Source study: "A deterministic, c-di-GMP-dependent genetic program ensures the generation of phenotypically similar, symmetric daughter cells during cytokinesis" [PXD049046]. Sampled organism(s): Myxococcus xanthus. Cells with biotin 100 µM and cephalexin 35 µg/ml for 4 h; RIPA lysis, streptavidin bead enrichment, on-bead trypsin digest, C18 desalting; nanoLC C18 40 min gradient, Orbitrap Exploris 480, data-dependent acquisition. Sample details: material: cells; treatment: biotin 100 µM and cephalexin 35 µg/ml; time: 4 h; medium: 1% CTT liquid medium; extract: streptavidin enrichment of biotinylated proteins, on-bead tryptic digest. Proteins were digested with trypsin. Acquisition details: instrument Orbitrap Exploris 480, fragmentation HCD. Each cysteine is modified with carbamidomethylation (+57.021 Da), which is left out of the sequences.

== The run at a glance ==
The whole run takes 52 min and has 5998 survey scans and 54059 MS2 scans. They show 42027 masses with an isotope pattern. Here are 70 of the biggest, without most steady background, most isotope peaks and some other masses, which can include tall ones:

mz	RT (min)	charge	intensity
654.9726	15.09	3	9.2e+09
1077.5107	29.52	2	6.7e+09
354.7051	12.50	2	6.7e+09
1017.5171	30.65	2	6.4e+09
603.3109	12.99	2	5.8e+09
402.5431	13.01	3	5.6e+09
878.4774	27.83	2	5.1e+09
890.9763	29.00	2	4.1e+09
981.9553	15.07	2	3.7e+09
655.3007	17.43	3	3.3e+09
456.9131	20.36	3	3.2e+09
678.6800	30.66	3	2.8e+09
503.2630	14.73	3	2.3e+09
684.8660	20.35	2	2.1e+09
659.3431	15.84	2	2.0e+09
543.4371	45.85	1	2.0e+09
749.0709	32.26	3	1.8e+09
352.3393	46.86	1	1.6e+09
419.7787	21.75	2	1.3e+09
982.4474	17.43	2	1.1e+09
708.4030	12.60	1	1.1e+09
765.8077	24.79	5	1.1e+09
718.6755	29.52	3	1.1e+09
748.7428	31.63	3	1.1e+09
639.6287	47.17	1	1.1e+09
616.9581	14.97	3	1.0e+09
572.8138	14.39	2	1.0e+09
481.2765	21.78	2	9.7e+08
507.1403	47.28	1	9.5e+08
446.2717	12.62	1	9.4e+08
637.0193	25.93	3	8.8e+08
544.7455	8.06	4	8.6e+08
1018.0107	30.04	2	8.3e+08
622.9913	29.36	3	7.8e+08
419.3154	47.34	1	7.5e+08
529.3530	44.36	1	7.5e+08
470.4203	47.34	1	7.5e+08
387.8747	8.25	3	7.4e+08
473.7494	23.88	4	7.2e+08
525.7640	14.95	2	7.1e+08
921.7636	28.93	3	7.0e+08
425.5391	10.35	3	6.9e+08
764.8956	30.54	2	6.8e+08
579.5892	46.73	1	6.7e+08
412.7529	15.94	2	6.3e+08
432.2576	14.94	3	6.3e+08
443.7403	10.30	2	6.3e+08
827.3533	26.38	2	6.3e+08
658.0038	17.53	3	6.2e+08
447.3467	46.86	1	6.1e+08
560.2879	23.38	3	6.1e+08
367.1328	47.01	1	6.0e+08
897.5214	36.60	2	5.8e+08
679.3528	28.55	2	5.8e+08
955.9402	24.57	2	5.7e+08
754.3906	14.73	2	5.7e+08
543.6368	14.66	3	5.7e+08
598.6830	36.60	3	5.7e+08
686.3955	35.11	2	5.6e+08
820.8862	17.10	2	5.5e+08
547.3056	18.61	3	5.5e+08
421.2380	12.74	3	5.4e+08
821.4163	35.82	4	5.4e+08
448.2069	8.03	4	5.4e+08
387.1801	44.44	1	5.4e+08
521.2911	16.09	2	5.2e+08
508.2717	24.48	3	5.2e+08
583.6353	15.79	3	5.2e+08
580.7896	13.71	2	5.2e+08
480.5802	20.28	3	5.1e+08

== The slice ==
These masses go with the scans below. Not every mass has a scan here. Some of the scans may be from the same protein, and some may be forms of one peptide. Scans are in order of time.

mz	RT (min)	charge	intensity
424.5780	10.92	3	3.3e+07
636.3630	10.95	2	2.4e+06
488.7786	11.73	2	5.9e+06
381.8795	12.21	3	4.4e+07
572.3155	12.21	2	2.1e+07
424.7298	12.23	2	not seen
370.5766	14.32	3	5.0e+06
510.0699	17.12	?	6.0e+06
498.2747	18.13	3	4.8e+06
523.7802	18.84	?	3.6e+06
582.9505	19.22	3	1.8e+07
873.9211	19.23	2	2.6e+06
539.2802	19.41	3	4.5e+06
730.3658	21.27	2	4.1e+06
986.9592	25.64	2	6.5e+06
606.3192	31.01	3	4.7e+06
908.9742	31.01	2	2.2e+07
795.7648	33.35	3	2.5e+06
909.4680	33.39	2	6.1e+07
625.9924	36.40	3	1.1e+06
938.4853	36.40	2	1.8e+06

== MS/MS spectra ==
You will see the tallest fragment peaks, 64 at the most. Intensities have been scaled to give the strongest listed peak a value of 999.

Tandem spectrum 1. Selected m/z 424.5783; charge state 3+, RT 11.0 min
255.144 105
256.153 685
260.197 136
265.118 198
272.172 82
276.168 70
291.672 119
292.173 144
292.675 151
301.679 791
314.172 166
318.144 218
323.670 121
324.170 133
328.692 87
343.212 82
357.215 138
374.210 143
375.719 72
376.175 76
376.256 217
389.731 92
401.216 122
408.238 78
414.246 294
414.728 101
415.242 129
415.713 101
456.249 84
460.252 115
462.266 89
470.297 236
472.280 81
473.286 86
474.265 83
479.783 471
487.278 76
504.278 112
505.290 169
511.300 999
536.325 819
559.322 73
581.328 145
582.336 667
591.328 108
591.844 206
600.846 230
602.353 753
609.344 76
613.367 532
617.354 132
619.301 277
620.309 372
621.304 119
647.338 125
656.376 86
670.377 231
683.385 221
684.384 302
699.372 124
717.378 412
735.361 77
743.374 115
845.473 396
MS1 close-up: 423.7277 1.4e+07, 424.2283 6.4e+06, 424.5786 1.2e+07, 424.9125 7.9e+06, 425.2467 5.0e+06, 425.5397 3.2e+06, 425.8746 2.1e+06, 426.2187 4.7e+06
Interpretation: AELLKDPETKK
P(correct): 0.99
Source protein: Uncharacterized protein (BHS09_37020, A0AAE6G750)
Peak identities: 376.256 -> y3, 602.353 -> y5, 301.679 -> y5++, 717.378 -> y6, 845.473 -> y7, 479.783 -> y8++, 536.325 -> y9++, 600.846 -> y10++, 314.172 -> b3, 670.377 -> b6, 292.675 -> y5-H2O++, 699.372 -> y6-H2O, 414.728 -> y7-NH3++, 591.844 -> y10-H2O++, 357.215 -> int(LKD), 456.249 -> int(PETK), 470.297 -> int(LLKD)

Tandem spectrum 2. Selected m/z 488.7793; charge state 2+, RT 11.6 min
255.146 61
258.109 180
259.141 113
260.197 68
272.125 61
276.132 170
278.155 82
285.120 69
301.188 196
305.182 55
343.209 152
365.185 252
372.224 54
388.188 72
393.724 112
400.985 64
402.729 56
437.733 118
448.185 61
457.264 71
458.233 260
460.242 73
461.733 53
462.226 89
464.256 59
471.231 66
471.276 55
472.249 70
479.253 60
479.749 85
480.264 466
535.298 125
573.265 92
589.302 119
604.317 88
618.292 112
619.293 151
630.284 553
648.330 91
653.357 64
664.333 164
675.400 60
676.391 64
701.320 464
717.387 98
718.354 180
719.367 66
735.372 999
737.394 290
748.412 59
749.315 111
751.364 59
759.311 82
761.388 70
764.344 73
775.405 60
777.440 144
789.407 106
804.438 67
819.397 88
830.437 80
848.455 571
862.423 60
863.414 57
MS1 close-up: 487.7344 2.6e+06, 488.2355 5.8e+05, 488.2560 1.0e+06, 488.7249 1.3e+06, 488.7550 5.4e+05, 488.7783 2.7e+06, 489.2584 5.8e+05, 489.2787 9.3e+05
Interpretation: KIAEAVSMK
P(correct): 0.99
Source protein: Uncharacterized protein (BHS09_37020, A0AAE6G750)
Peak identities: 278.155 -> y2, 365.185 -> y3, 464.256 -> y4, 535.298 -> y5, 664.333 -> y6, 735.372 -> y7, 848.455 -> y8, 830.437 -> b8, 259.141 -> y5-H2O++, 718.354 -> y7-NH3, 480.264 -> p-NH3++, 272.125 -> int(AEA)

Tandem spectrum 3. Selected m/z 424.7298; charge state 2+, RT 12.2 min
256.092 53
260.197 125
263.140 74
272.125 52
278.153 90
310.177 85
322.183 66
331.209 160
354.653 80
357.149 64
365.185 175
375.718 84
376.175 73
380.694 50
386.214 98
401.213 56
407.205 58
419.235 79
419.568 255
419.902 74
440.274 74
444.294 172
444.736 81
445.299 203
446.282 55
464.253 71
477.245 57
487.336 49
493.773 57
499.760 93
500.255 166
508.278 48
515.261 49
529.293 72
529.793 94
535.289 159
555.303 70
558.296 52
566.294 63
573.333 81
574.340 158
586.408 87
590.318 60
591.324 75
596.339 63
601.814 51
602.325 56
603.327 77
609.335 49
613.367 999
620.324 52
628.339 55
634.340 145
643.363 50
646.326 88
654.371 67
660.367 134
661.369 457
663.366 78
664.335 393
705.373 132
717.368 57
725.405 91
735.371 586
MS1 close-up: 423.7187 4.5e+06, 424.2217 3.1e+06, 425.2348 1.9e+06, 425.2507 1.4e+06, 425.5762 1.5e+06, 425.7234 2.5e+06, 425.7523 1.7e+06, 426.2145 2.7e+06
Compared with scan 2, the neutral mass is about 128.10 Da lighter. The peaks in common include scan 2's y2, y3, y4, y5, y6 and y7.
Interpretation: IAEAVSMK
P(correct): 0.99
Source protein: Uncharacterized protein (BHS09_37020, A0AAE6G750)
Peak identities: 278.153 -> y2, 365.185 -> y3, 464.253 -> y4, 535.289 -> y5, 664.335 -> y6, 735.371 -> y7, 646.326 -> y6-H2O, 272.125 -> int(AEA)
Likely co-fragmented peptide: DASELVGR, 2+, precursor 423.72. Ions: 331.209 -> y3, 444.294 -> y4, 573.333 -> y5, 660.367 -> y6

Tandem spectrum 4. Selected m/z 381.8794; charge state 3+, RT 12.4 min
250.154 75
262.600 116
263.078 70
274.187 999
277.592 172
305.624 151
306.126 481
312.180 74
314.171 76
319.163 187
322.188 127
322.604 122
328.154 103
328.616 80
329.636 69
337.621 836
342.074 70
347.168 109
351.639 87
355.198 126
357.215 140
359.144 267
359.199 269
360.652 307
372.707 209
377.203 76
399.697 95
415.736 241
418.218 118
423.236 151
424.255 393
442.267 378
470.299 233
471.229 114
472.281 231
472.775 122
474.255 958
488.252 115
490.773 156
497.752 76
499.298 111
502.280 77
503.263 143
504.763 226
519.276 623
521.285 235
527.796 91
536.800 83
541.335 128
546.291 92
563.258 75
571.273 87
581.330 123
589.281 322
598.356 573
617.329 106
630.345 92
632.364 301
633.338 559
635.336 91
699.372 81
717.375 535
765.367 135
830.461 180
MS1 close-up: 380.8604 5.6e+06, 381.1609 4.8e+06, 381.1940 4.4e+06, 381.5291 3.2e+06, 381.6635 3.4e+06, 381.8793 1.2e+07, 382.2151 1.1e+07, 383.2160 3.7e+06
Relative to scan 1, the neutral mass is about 128.10 Da lighter. The peaks in common include scan 1's b3. Shifted by that mass, divided by the ion's charge: scan 1's y5 to 474.255 (y4 here), y6 to 589.281 (y5 here), y7 to 717.375 (y6 here), y8++ to 415.736 (y7++ here), y9++ to 472.281 (y8++ here).
Interpretation: AELLKDPETK
P(correct): 0.99
Source protein: Uncharacterized protein (BHS09_37020, A0AAE6G750)
Peak identities: 377.203 -> y3, 474.255 -> y4, 589.281 -> y5, 717.375 -> y6, 359.199 -> y6++, 830.461 -> y7, 415.736 -> y7++, 472.281 -> y8++, 536.800 -> y9++, 314.171 -> b3, 571.273 -> y5-H2O, 699.372 -> y6-H2O, 527.796 -> y9-H2O++, 357.215 -> int(LKD), 470.299 -> int(LLKD)

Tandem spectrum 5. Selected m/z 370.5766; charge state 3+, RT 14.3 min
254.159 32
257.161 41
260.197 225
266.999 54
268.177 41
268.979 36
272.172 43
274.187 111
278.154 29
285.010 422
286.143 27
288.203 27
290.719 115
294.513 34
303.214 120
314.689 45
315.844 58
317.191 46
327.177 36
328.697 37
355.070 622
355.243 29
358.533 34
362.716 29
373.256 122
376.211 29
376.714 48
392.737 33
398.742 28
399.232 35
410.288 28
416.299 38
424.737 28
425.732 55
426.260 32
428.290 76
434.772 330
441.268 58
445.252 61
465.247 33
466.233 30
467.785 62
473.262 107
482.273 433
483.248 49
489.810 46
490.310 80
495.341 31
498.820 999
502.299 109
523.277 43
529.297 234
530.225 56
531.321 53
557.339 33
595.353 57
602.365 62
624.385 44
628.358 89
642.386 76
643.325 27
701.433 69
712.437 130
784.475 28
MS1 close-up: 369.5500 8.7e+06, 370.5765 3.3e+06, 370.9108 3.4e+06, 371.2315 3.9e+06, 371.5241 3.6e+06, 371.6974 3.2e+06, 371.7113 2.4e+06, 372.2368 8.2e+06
Interpretation: LKRPIEVVR
P(correct): 0.99
Source protein: Uncharacterized protein (BHS09_37020, A0AAE6G750)
Peak identities: 274.187 -> y2, 373.256 -> y3, 502.299 -> y4, 712.437 -> y6, 434.772 -> y7++, 498.820 -> y8++, 495.341 -> b4, 257.161 -> y2-NH3, 355.243 -> y3-H2O, 426.260 -> y7-NH3++, 489.810 -> y8-H2O++, 490.310 -> y8-NH3++, 441.268 -> int(IEVV)

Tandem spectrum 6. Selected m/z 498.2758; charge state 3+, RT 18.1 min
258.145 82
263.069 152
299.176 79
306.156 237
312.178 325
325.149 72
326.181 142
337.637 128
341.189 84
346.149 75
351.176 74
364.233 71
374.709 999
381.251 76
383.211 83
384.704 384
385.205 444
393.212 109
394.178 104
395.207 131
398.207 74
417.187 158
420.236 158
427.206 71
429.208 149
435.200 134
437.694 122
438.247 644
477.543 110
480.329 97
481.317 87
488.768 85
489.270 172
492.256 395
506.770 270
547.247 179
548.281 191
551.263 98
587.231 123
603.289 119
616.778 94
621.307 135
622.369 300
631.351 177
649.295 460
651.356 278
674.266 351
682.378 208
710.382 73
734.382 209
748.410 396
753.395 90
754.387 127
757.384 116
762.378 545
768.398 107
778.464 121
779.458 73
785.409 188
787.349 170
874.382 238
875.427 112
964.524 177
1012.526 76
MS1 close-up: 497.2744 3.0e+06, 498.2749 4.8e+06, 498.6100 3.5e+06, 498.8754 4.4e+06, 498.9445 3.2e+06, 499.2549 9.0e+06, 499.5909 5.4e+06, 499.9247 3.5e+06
Interpretation: LGSTGIGEGVAIPHGK
P(correct): 0.90
Source protein: PTS fructose transporter subunit IIA (BHS09_05480, A0A4Y6B328)
Peak identities: 438.247 -> y4, 622.369 -> y6, 778.464 -> y8, 964.524 -> y10, 258.145 -> b3, 420.236 -> y4-H2O, 398.207 -> b5-H2O
Likely co-fragmented peptide: DM(+15.99)MNLSLSCDHR, 3+, precursor 498.88. Ions: 263.069 -> b2, 312.178 -> y2, 427.206 -> y3, 674.266 -> y5, 787.349 -> y6, 874.382 -> y7

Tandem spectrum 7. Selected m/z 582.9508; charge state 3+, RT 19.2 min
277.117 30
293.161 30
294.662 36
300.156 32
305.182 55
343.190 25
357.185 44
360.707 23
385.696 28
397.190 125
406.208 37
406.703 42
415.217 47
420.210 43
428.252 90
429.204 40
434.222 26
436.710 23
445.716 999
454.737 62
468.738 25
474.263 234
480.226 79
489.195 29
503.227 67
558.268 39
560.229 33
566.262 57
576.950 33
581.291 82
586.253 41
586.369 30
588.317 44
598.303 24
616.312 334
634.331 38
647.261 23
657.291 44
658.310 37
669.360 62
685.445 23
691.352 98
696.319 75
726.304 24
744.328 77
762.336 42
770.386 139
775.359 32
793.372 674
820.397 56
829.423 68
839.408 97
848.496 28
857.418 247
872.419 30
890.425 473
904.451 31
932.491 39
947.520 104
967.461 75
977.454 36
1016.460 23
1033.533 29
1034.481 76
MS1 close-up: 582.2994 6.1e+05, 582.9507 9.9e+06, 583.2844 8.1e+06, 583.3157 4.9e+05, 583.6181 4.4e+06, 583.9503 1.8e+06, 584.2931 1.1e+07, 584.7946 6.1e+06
Interpretation: GMKGELPGSPPDFEASK
P(correct): 0.99
Source protein: Uncharacterized protein (BHS09_37020, A0AAE6G750)
Peak identities: 305.182 -> y3, 434.222 -> y4, 581.291 -> y5, 696.319 -> y6, 793.372 -> y7, 397.190 -> y7++, 890.425 -> y8, 445.716 -> y8++, 977.454 -> y9, 1034.481 -> y10, 503.227 -> b5, 616.312 -> b6, 357.185 -> b7++, 770.386 -> b8, 385.696 -> b8++, 857.418 -> b9, 775.359 -> y7-H2O, 872.419 -> y8-H2O, 436.710 -> y8-H2O++, 480.226 -> y9-H2O++, 1016.460 -> y10-H2O, 598.303 -> b6-H2O, 839.408 -> b9-H2O, 420.210 -> b9-H2O++, 468.738 -> b10-H2O++, 588.317 -> a6, 829.423 -> a9, 576.950 -> p-H2O+++, 277.117 -> int(FE), 300.156 -> int(GEL), 428.252 -> int(KGEL), 489.195 -> int(PDFE), 586.253 -> int(PPDFE), 657.291 -> int(PPDFEA)

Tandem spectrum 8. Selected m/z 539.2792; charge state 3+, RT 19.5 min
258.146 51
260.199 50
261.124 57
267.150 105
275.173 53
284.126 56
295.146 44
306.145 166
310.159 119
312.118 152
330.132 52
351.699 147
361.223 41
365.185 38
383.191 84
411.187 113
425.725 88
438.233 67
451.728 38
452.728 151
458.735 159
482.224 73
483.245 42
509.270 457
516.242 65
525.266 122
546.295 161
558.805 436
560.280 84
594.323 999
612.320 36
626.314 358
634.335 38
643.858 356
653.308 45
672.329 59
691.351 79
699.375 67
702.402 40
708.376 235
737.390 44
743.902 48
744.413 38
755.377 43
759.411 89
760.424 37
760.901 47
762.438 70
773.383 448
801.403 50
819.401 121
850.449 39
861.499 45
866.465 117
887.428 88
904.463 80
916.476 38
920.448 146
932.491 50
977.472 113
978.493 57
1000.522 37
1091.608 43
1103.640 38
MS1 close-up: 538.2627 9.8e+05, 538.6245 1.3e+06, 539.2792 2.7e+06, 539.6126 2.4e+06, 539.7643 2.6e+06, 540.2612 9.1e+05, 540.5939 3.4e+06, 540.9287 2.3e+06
Interpretation: EAEVAVISDEELRR
P(correct): 0.99
Source protein: Uncharacterized protein (BHS09_37020, A0AAE6G750)
Peak identities: 351.699 -> y5++, 452.728 -> y7++, 509.270 -> y8++, 558.805 -> y9++, 594.323 -> y10++, 643.858 -> y11++, 708.376 -> y12++, 743.902 -> y13++, 330.132 -> b3, 887.428 -> y7-NH3, 699.375 -> y12-H2O++, 312.118 -> b3-H2O, 411.187 -> b4-H2O, 482.224 -> b5-H2O

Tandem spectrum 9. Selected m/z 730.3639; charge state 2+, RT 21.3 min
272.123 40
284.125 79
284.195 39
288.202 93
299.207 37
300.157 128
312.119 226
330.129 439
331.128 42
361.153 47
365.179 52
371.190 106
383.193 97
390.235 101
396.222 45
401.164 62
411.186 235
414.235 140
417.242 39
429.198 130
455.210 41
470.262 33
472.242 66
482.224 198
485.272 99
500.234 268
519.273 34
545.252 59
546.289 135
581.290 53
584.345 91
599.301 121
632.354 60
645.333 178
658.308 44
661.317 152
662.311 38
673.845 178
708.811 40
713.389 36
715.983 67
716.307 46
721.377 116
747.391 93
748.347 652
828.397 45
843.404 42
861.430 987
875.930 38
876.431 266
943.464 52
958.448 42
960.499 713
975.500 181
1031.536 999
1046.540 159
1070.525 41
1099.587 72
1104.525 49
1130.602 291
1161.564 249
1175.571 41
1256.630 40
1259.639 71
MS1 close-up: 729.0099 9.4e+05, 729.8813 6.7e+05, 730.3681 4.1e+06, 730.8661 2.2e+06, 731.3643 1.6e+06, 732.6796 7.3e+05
Interpretation: EAEVAVISDEELR
P(correct): 0.99
Source protein: Uncharacterized protein (BHS09_37020, A0AAE6G750)
Peak identities: 288.202 -> y2, 417.242 -> y3, 546.289 -> y4, 661.317 -> y5, 748.347 -> y6, 861.430 -> y7, 960.499 -> y8, 1031.536 -> y9, 1130.602 -> y10, 1259.639 -> y11, 330.129 -> b3, 429.198 -> b4, 500.234 -> b5, 599.301 -> b6, 943.464 -> y8-NH3, 472.242 -> y8-NH3++, 312.119 -> b3-H2O, 411.186 -> b4-H2O, 482.224 -> b5-H2O, 581.290 -> b6-H2O, 284.195 -> int(AVI), 300.157 -> int(AEV), 371.190 -> int(AEVA)
Likely co-fragmented peptide: LGKDAVEDLESVGK, 2+, precursor 730.39. Ions: 299.207 -> b3, 390.235 -> y4, 414.235 -> b4, 485.272 -> b5, 519.273 -> y5, 747.391 -> y7, 876.431 -> y8, 975.500 -> y9, 1046.540 -> y10, 1161.564 -> y11, 1256.630 -> b12

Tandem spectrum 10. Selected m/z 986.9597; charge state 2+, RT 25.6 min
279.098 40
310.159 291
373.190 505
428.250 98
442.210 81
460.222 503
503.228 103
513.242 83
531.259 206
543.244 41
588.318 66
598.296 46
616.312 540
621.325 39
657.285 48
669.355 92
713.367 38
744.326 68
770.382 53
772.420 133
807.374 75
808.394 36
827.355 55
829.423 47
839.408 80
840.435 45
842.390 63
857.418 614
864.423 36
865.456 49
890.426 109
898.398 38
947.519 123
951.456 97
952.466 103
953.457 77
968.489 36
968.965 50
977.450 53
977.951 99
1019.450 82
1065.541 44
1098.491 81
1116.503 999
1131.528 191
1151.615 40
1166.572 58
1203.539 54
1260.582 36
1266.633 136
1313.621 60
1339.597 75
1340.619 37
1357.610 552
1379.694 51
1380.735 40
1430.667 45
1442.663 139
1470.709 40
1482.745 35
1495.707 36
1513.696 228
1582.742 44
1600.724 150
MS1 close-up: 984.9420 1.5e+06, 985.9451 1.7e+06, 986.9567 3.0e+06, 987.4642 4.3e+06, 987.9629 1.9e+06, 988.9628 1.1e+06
Interpretation: unknown

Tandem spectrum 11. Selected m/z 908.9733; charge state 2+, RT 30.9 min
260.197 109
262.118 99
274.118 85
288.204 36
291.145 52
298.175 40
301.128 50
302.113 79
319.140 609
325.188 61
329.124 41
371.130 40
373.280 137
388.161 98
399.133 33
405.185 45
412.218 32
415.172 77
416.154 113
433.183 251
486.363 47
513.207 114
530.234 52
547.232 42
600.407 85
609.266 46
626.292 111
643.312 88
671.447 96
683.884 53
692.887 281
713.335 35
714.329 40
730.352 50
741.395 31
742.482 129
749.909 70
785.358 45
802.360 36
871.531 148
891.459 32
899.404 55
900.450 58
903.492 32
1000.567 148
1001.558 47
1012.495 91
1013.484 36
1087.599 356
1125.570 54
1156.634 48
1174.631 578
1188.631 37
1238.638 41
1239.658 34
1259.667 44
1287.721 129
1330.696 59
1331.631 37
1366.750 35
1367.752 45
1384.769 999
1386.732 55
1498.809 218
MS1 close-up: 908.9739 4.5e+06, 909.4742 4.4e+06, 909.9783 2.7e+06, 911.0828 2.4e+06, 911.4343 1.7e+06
Interpretation: NGFNPLSSEEAANILIK
P(correct): 0.99
Source protein: Uncharacterized protein (BHS09_37020, A0AAE6G750)
Peak identities: 260.197 -> y2, 373.280 -> y3, 486.363 -> y4, 600.407 -> y5, 671.447 -> y6, 742.482 -> y7, 871.531 -> y8, 1000.567 -> y9, 1087.599 -> y10, 1174.631 -> y11, 1287.721 -> y12, 1384.769 -> y13, 692.887 -> y13++, 1498.809 -> y14, 749.909 -> y14++, 319.140 -> b3, 433.183 -> b4, 530.234 -> b5, 730.352 -> b7, 1366.750 -> y13-H2O, 1367.752 -> y13-NH3, 683.884 -> y13-H2O++, 741.395 -> y14-NH3++, 301.128 -> b3-H2O, 302.113 -> b3-NH3, 415.172 -> b4-H2O, 416.154 -> b4-NH3, 513.207 -> b5-NH3, 626.292 -> b6-NH3, 291.145 -> a3, 405.185 -> a4, 262.118 -> int(FN), 298.175 -> int(PLS), 325.188 -> int(NPL), 412.218 -> int(NPLS)

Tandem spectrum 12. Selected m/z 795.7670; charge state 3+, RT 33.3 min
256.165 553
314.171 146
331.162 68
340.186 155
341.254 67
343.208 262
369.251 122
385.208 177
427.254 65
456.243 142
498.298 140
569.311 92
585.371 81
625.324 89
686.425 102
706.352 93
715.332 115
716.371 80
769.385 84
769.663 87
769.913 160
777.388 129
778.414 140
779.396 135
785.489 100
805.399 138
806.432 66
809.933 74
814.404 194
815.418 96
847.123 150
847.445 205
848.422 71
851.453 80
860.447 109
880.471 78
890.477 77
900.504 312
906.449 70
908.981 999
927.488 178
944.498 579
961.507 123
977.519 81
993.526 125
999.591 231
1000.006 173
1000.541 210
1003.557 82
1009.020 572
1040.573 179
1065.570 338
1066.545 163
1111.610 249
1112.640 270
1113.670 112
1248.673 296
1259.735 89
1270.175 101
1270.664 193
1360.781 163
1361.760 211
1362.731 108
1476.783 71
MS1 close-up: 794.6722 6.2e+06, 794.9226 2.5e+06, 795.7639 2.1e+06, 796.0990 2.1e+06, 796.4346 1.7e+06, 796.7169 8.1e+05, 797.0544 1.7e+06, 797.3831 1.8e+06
Interpretation: AAILEAPTAADIHALIVQEDARP
P(correct): 0.99
Source protein: PTS fructose transporter subunit IIA (BHS09_05480, A0A4Y6B328)
Peak identities: 343.208 -> y3, 715.332 -> y6, 814.404 -> y7, 927.488 -> y8, 1040.573 -> y9, 1111.610 -> y10, 1248.673 -> y11, 1361.760 -> y12, 1476.783 -> y13, 809.933 -> y15++, 860.447 -> y16++, 908.981 -> y17++, 944.498 -> y18++, 1009.020 -> y19++, 1065.570 -> y20++, 256.165 -> b3, 369.251 -> b4, 498.298 -> b5, 851.453 -> y16-H2O++, 1000.006 -> y19-H2O++, 341.254 -> a4, 314.171 -> int(LEA), 427.254 -> int(AILE)

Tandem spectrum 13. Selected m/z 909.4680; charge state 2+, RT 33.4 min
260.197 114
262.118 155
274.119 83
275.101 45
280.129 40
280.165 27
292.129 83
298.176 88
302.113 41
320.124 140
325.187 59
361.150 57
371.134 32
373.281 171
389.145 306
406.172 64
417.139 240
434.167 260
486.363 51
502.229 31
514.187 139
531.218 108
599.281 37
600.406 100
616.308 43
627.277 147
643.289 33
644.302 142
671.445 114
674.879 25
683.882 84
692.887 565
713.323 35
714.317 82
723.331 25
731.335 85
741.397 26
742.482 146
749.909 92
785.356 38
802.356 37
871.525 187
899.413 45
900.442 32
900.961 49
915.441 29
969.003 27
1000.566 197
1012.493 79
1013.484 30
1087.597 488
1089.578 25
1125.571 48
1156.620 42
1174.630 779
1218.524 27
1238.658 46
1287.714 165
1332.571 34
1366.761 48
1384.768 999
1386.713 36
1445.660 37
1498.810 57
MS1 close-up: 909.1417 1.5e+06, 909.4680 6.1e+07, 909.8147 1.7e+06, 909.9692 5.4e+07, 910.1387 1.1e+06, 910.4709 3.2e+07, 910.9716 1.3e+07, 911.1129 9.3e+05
Against scan 11, the neutral mass is about 0.99 Da heavier. Recurring here: that scan's y9, y10, y11, y12, y13, y13++, y14 and y14++. Shifted by that mass: scan 11's b3 to 320.124, b4 to 434.167, b5 to 531.218, b7 to 731.335.
Interpretation: N(+0.98)GFNPLSSEEAANILIK
P(correct): 0.90
Source protein: Uncharacterized protein (BHS09_37020, A0AAE6G750)
Peak identities: 260.197 -> y2, 373.281 -> y3, 486.363 -> y4, 600.406 -> y5, 671.445 -> y6, 742.482 -> y7, 871.525 -> y8, 1000.566 -> y9, 1087.597 -> y10, 1174.630 -> y11, 1287.714 -> y12, 1384.768 -> y13, 692.887 -> y13++, 1498.810 -> y14, 749.909 -> y14++, 320.124 -> b3, 434.167 -> b4, 531.218 -> b5, 644.302 -> b6, 731.335 -> b7, 1218.524 -> b12, 1332.571 -> b13, 1445.660 -> b14, 1156.620 -> y11-H2O, 1366.761 -> y13-H2O, 683.882 -> y13-H2O++, 741.397 -> y14-NH3++, 302.113 -> b3-H2O, 417.139 -> b4-NH3, 627.277 -> b6-NH3, 713.323 -> b7-H2O, 292.129 -> a3, 406.172 -> a4, 616.308 -> a6, 900.961 -> p-NH3++, 262.118 -> int(FN), 280.165 -> int(PLS-H2O), 298.176 -> int(PLS), 325.187 -> int(NPL), 643.289 -> int(PLSSEE)

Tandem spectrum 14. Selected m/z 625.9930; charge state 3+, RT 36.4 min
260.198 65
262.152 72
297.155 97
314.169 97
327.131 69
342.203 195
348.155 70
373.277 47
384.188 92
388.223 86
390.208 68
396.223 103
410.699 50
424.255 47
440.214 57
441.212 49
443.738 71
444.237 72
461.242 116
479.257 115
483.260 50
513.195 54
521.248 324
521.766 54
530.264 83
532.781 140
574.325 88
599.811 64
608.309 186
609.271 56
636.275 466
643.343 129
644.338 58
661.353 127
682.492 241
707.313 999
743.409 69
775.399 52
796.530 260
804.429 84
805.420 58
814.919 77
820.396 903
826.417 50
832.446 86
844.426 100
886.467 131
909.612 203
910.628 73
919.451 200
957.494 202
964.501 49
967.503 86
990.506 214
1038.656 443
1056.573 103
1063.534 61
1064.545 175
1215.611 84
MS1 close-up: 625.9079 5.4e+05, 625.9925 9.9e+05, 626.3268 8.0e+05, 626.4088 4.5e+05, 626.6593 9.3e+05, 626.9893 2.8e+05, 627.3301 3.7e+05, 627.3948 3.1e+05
Interpretation: IAEFLSPQAVIADMQSR
P(correct): 0.99
Source protein: PTS fructose transporter subunit IIA (BHS09_05480, A0A4Y6B328)
Peak identities: 262.152 -> y2, 390.208 -> y3, 521.248 -> y4, 636.275 -> y5, 707.313 -> y6, 820.396 -> y7, 410.699 -> y7++, 919.451 -> y8, 990.506 -> y9, 1215.611 -> y11, 608.309 -> y11++, 314.169 -> b3, 461.242 -> b4, 574.325 -> b5, 661.353 -> b6, 886.467 -> b8, 957.494 -> b9, 1056.573 -> b10, 643.343 -> b6-H2O, 297.155 -> int(PQA), 348.155 -> int(AEF), 384.188 -> int(SPQA), 396.223 -> int(PQAV)

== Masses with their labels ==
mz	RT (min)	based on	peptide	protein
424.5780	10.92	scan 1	AELLKDPETKK	Uncharacterized protein (A0AAE6G750)
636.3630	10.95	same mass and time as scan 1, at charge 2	AELLKDPETKK	Uncharacterized protein (A0AAE6G750)
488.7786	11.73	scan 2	KIAEAVSMK	Uncharacterized protein (A0AAE6G750)
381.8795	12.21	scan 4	AELLKDPETK	Uncharacterized protein (A0AAE6G750)
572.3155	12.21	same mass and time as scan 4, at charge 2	AELLKDPETK	Uncharacterized protein (A0AAE6G750)
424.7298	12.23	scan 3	IAEAVSMK	Uncharacterized protein (A0AAE6G750)
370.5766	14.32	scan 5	LKRPIEVVR	Uncharacterized protein (A0AAE6G750)
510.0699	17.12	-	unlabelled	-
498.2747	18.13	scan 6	LGSTGIGEGVAIPHGK	PTS fructose transporter subunit IIA (A0A4Y6B328)
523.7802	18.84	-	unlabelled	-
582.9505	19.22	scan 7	GMKGELPGSPPDFEASK	Uncharacterized protein (A0AAE6G750)
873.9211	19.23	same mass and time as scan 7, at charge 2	GMKGELPGSPPDFEASK	Uncharacterized protein (A0AAE6G750)
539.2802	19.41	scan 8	EAEVAVISDEELRR	Uncharacterized protein (A0AAE6G750)
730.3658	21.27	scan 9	EAEVAVISDEELR	Uncharacterized protein (A0AAE6G750)
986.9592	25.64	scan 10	unlabelled	-
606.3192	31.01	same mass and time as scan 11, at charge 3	NGFNPLSSEEAANILIK	Uncharacterized protein (A0AAE6G750)
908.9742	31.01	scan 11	NGFNPLSSEEAANILIK	Uncharacterized protein (A0AAE6G750)
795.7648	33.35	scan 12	AAILEAPTAADIHALIVQEDARP	PTS fructose transporter subunit IIA (A0A4Y6B328)
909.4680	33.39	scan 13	N(+0.98)GFNPLSSEEAANILIK	Uncharacterized protein (A0AAE6G750)
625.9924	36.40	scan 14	IAEFLSPQAVIADMQSR	PTS fructose transporter subunit IIA (A0A4Y6B328)
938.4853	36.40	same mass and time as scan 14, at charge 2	IAEFLSPQAVIADMQSR	PTS fructose transporter subunit IIA (A0A4Y6B328)

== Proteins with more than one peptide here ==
- Scans 1, 2, 3, 4, 5, 7, 8, 9, 11 and 13: 9 peptides of Uncharacterized protein (BHS09_37020, A0AAE6G750). These scans cover residues 34-61 and 79-126 of its 176 residues.
- Scans 6, 12 and 14: 3 peptides of PTS fructose transporter subunit IIA (BHS09_05480, A0A4Y6B328). These scans cover residues 3-19, 54-69 and 131-153 of its 153 residues.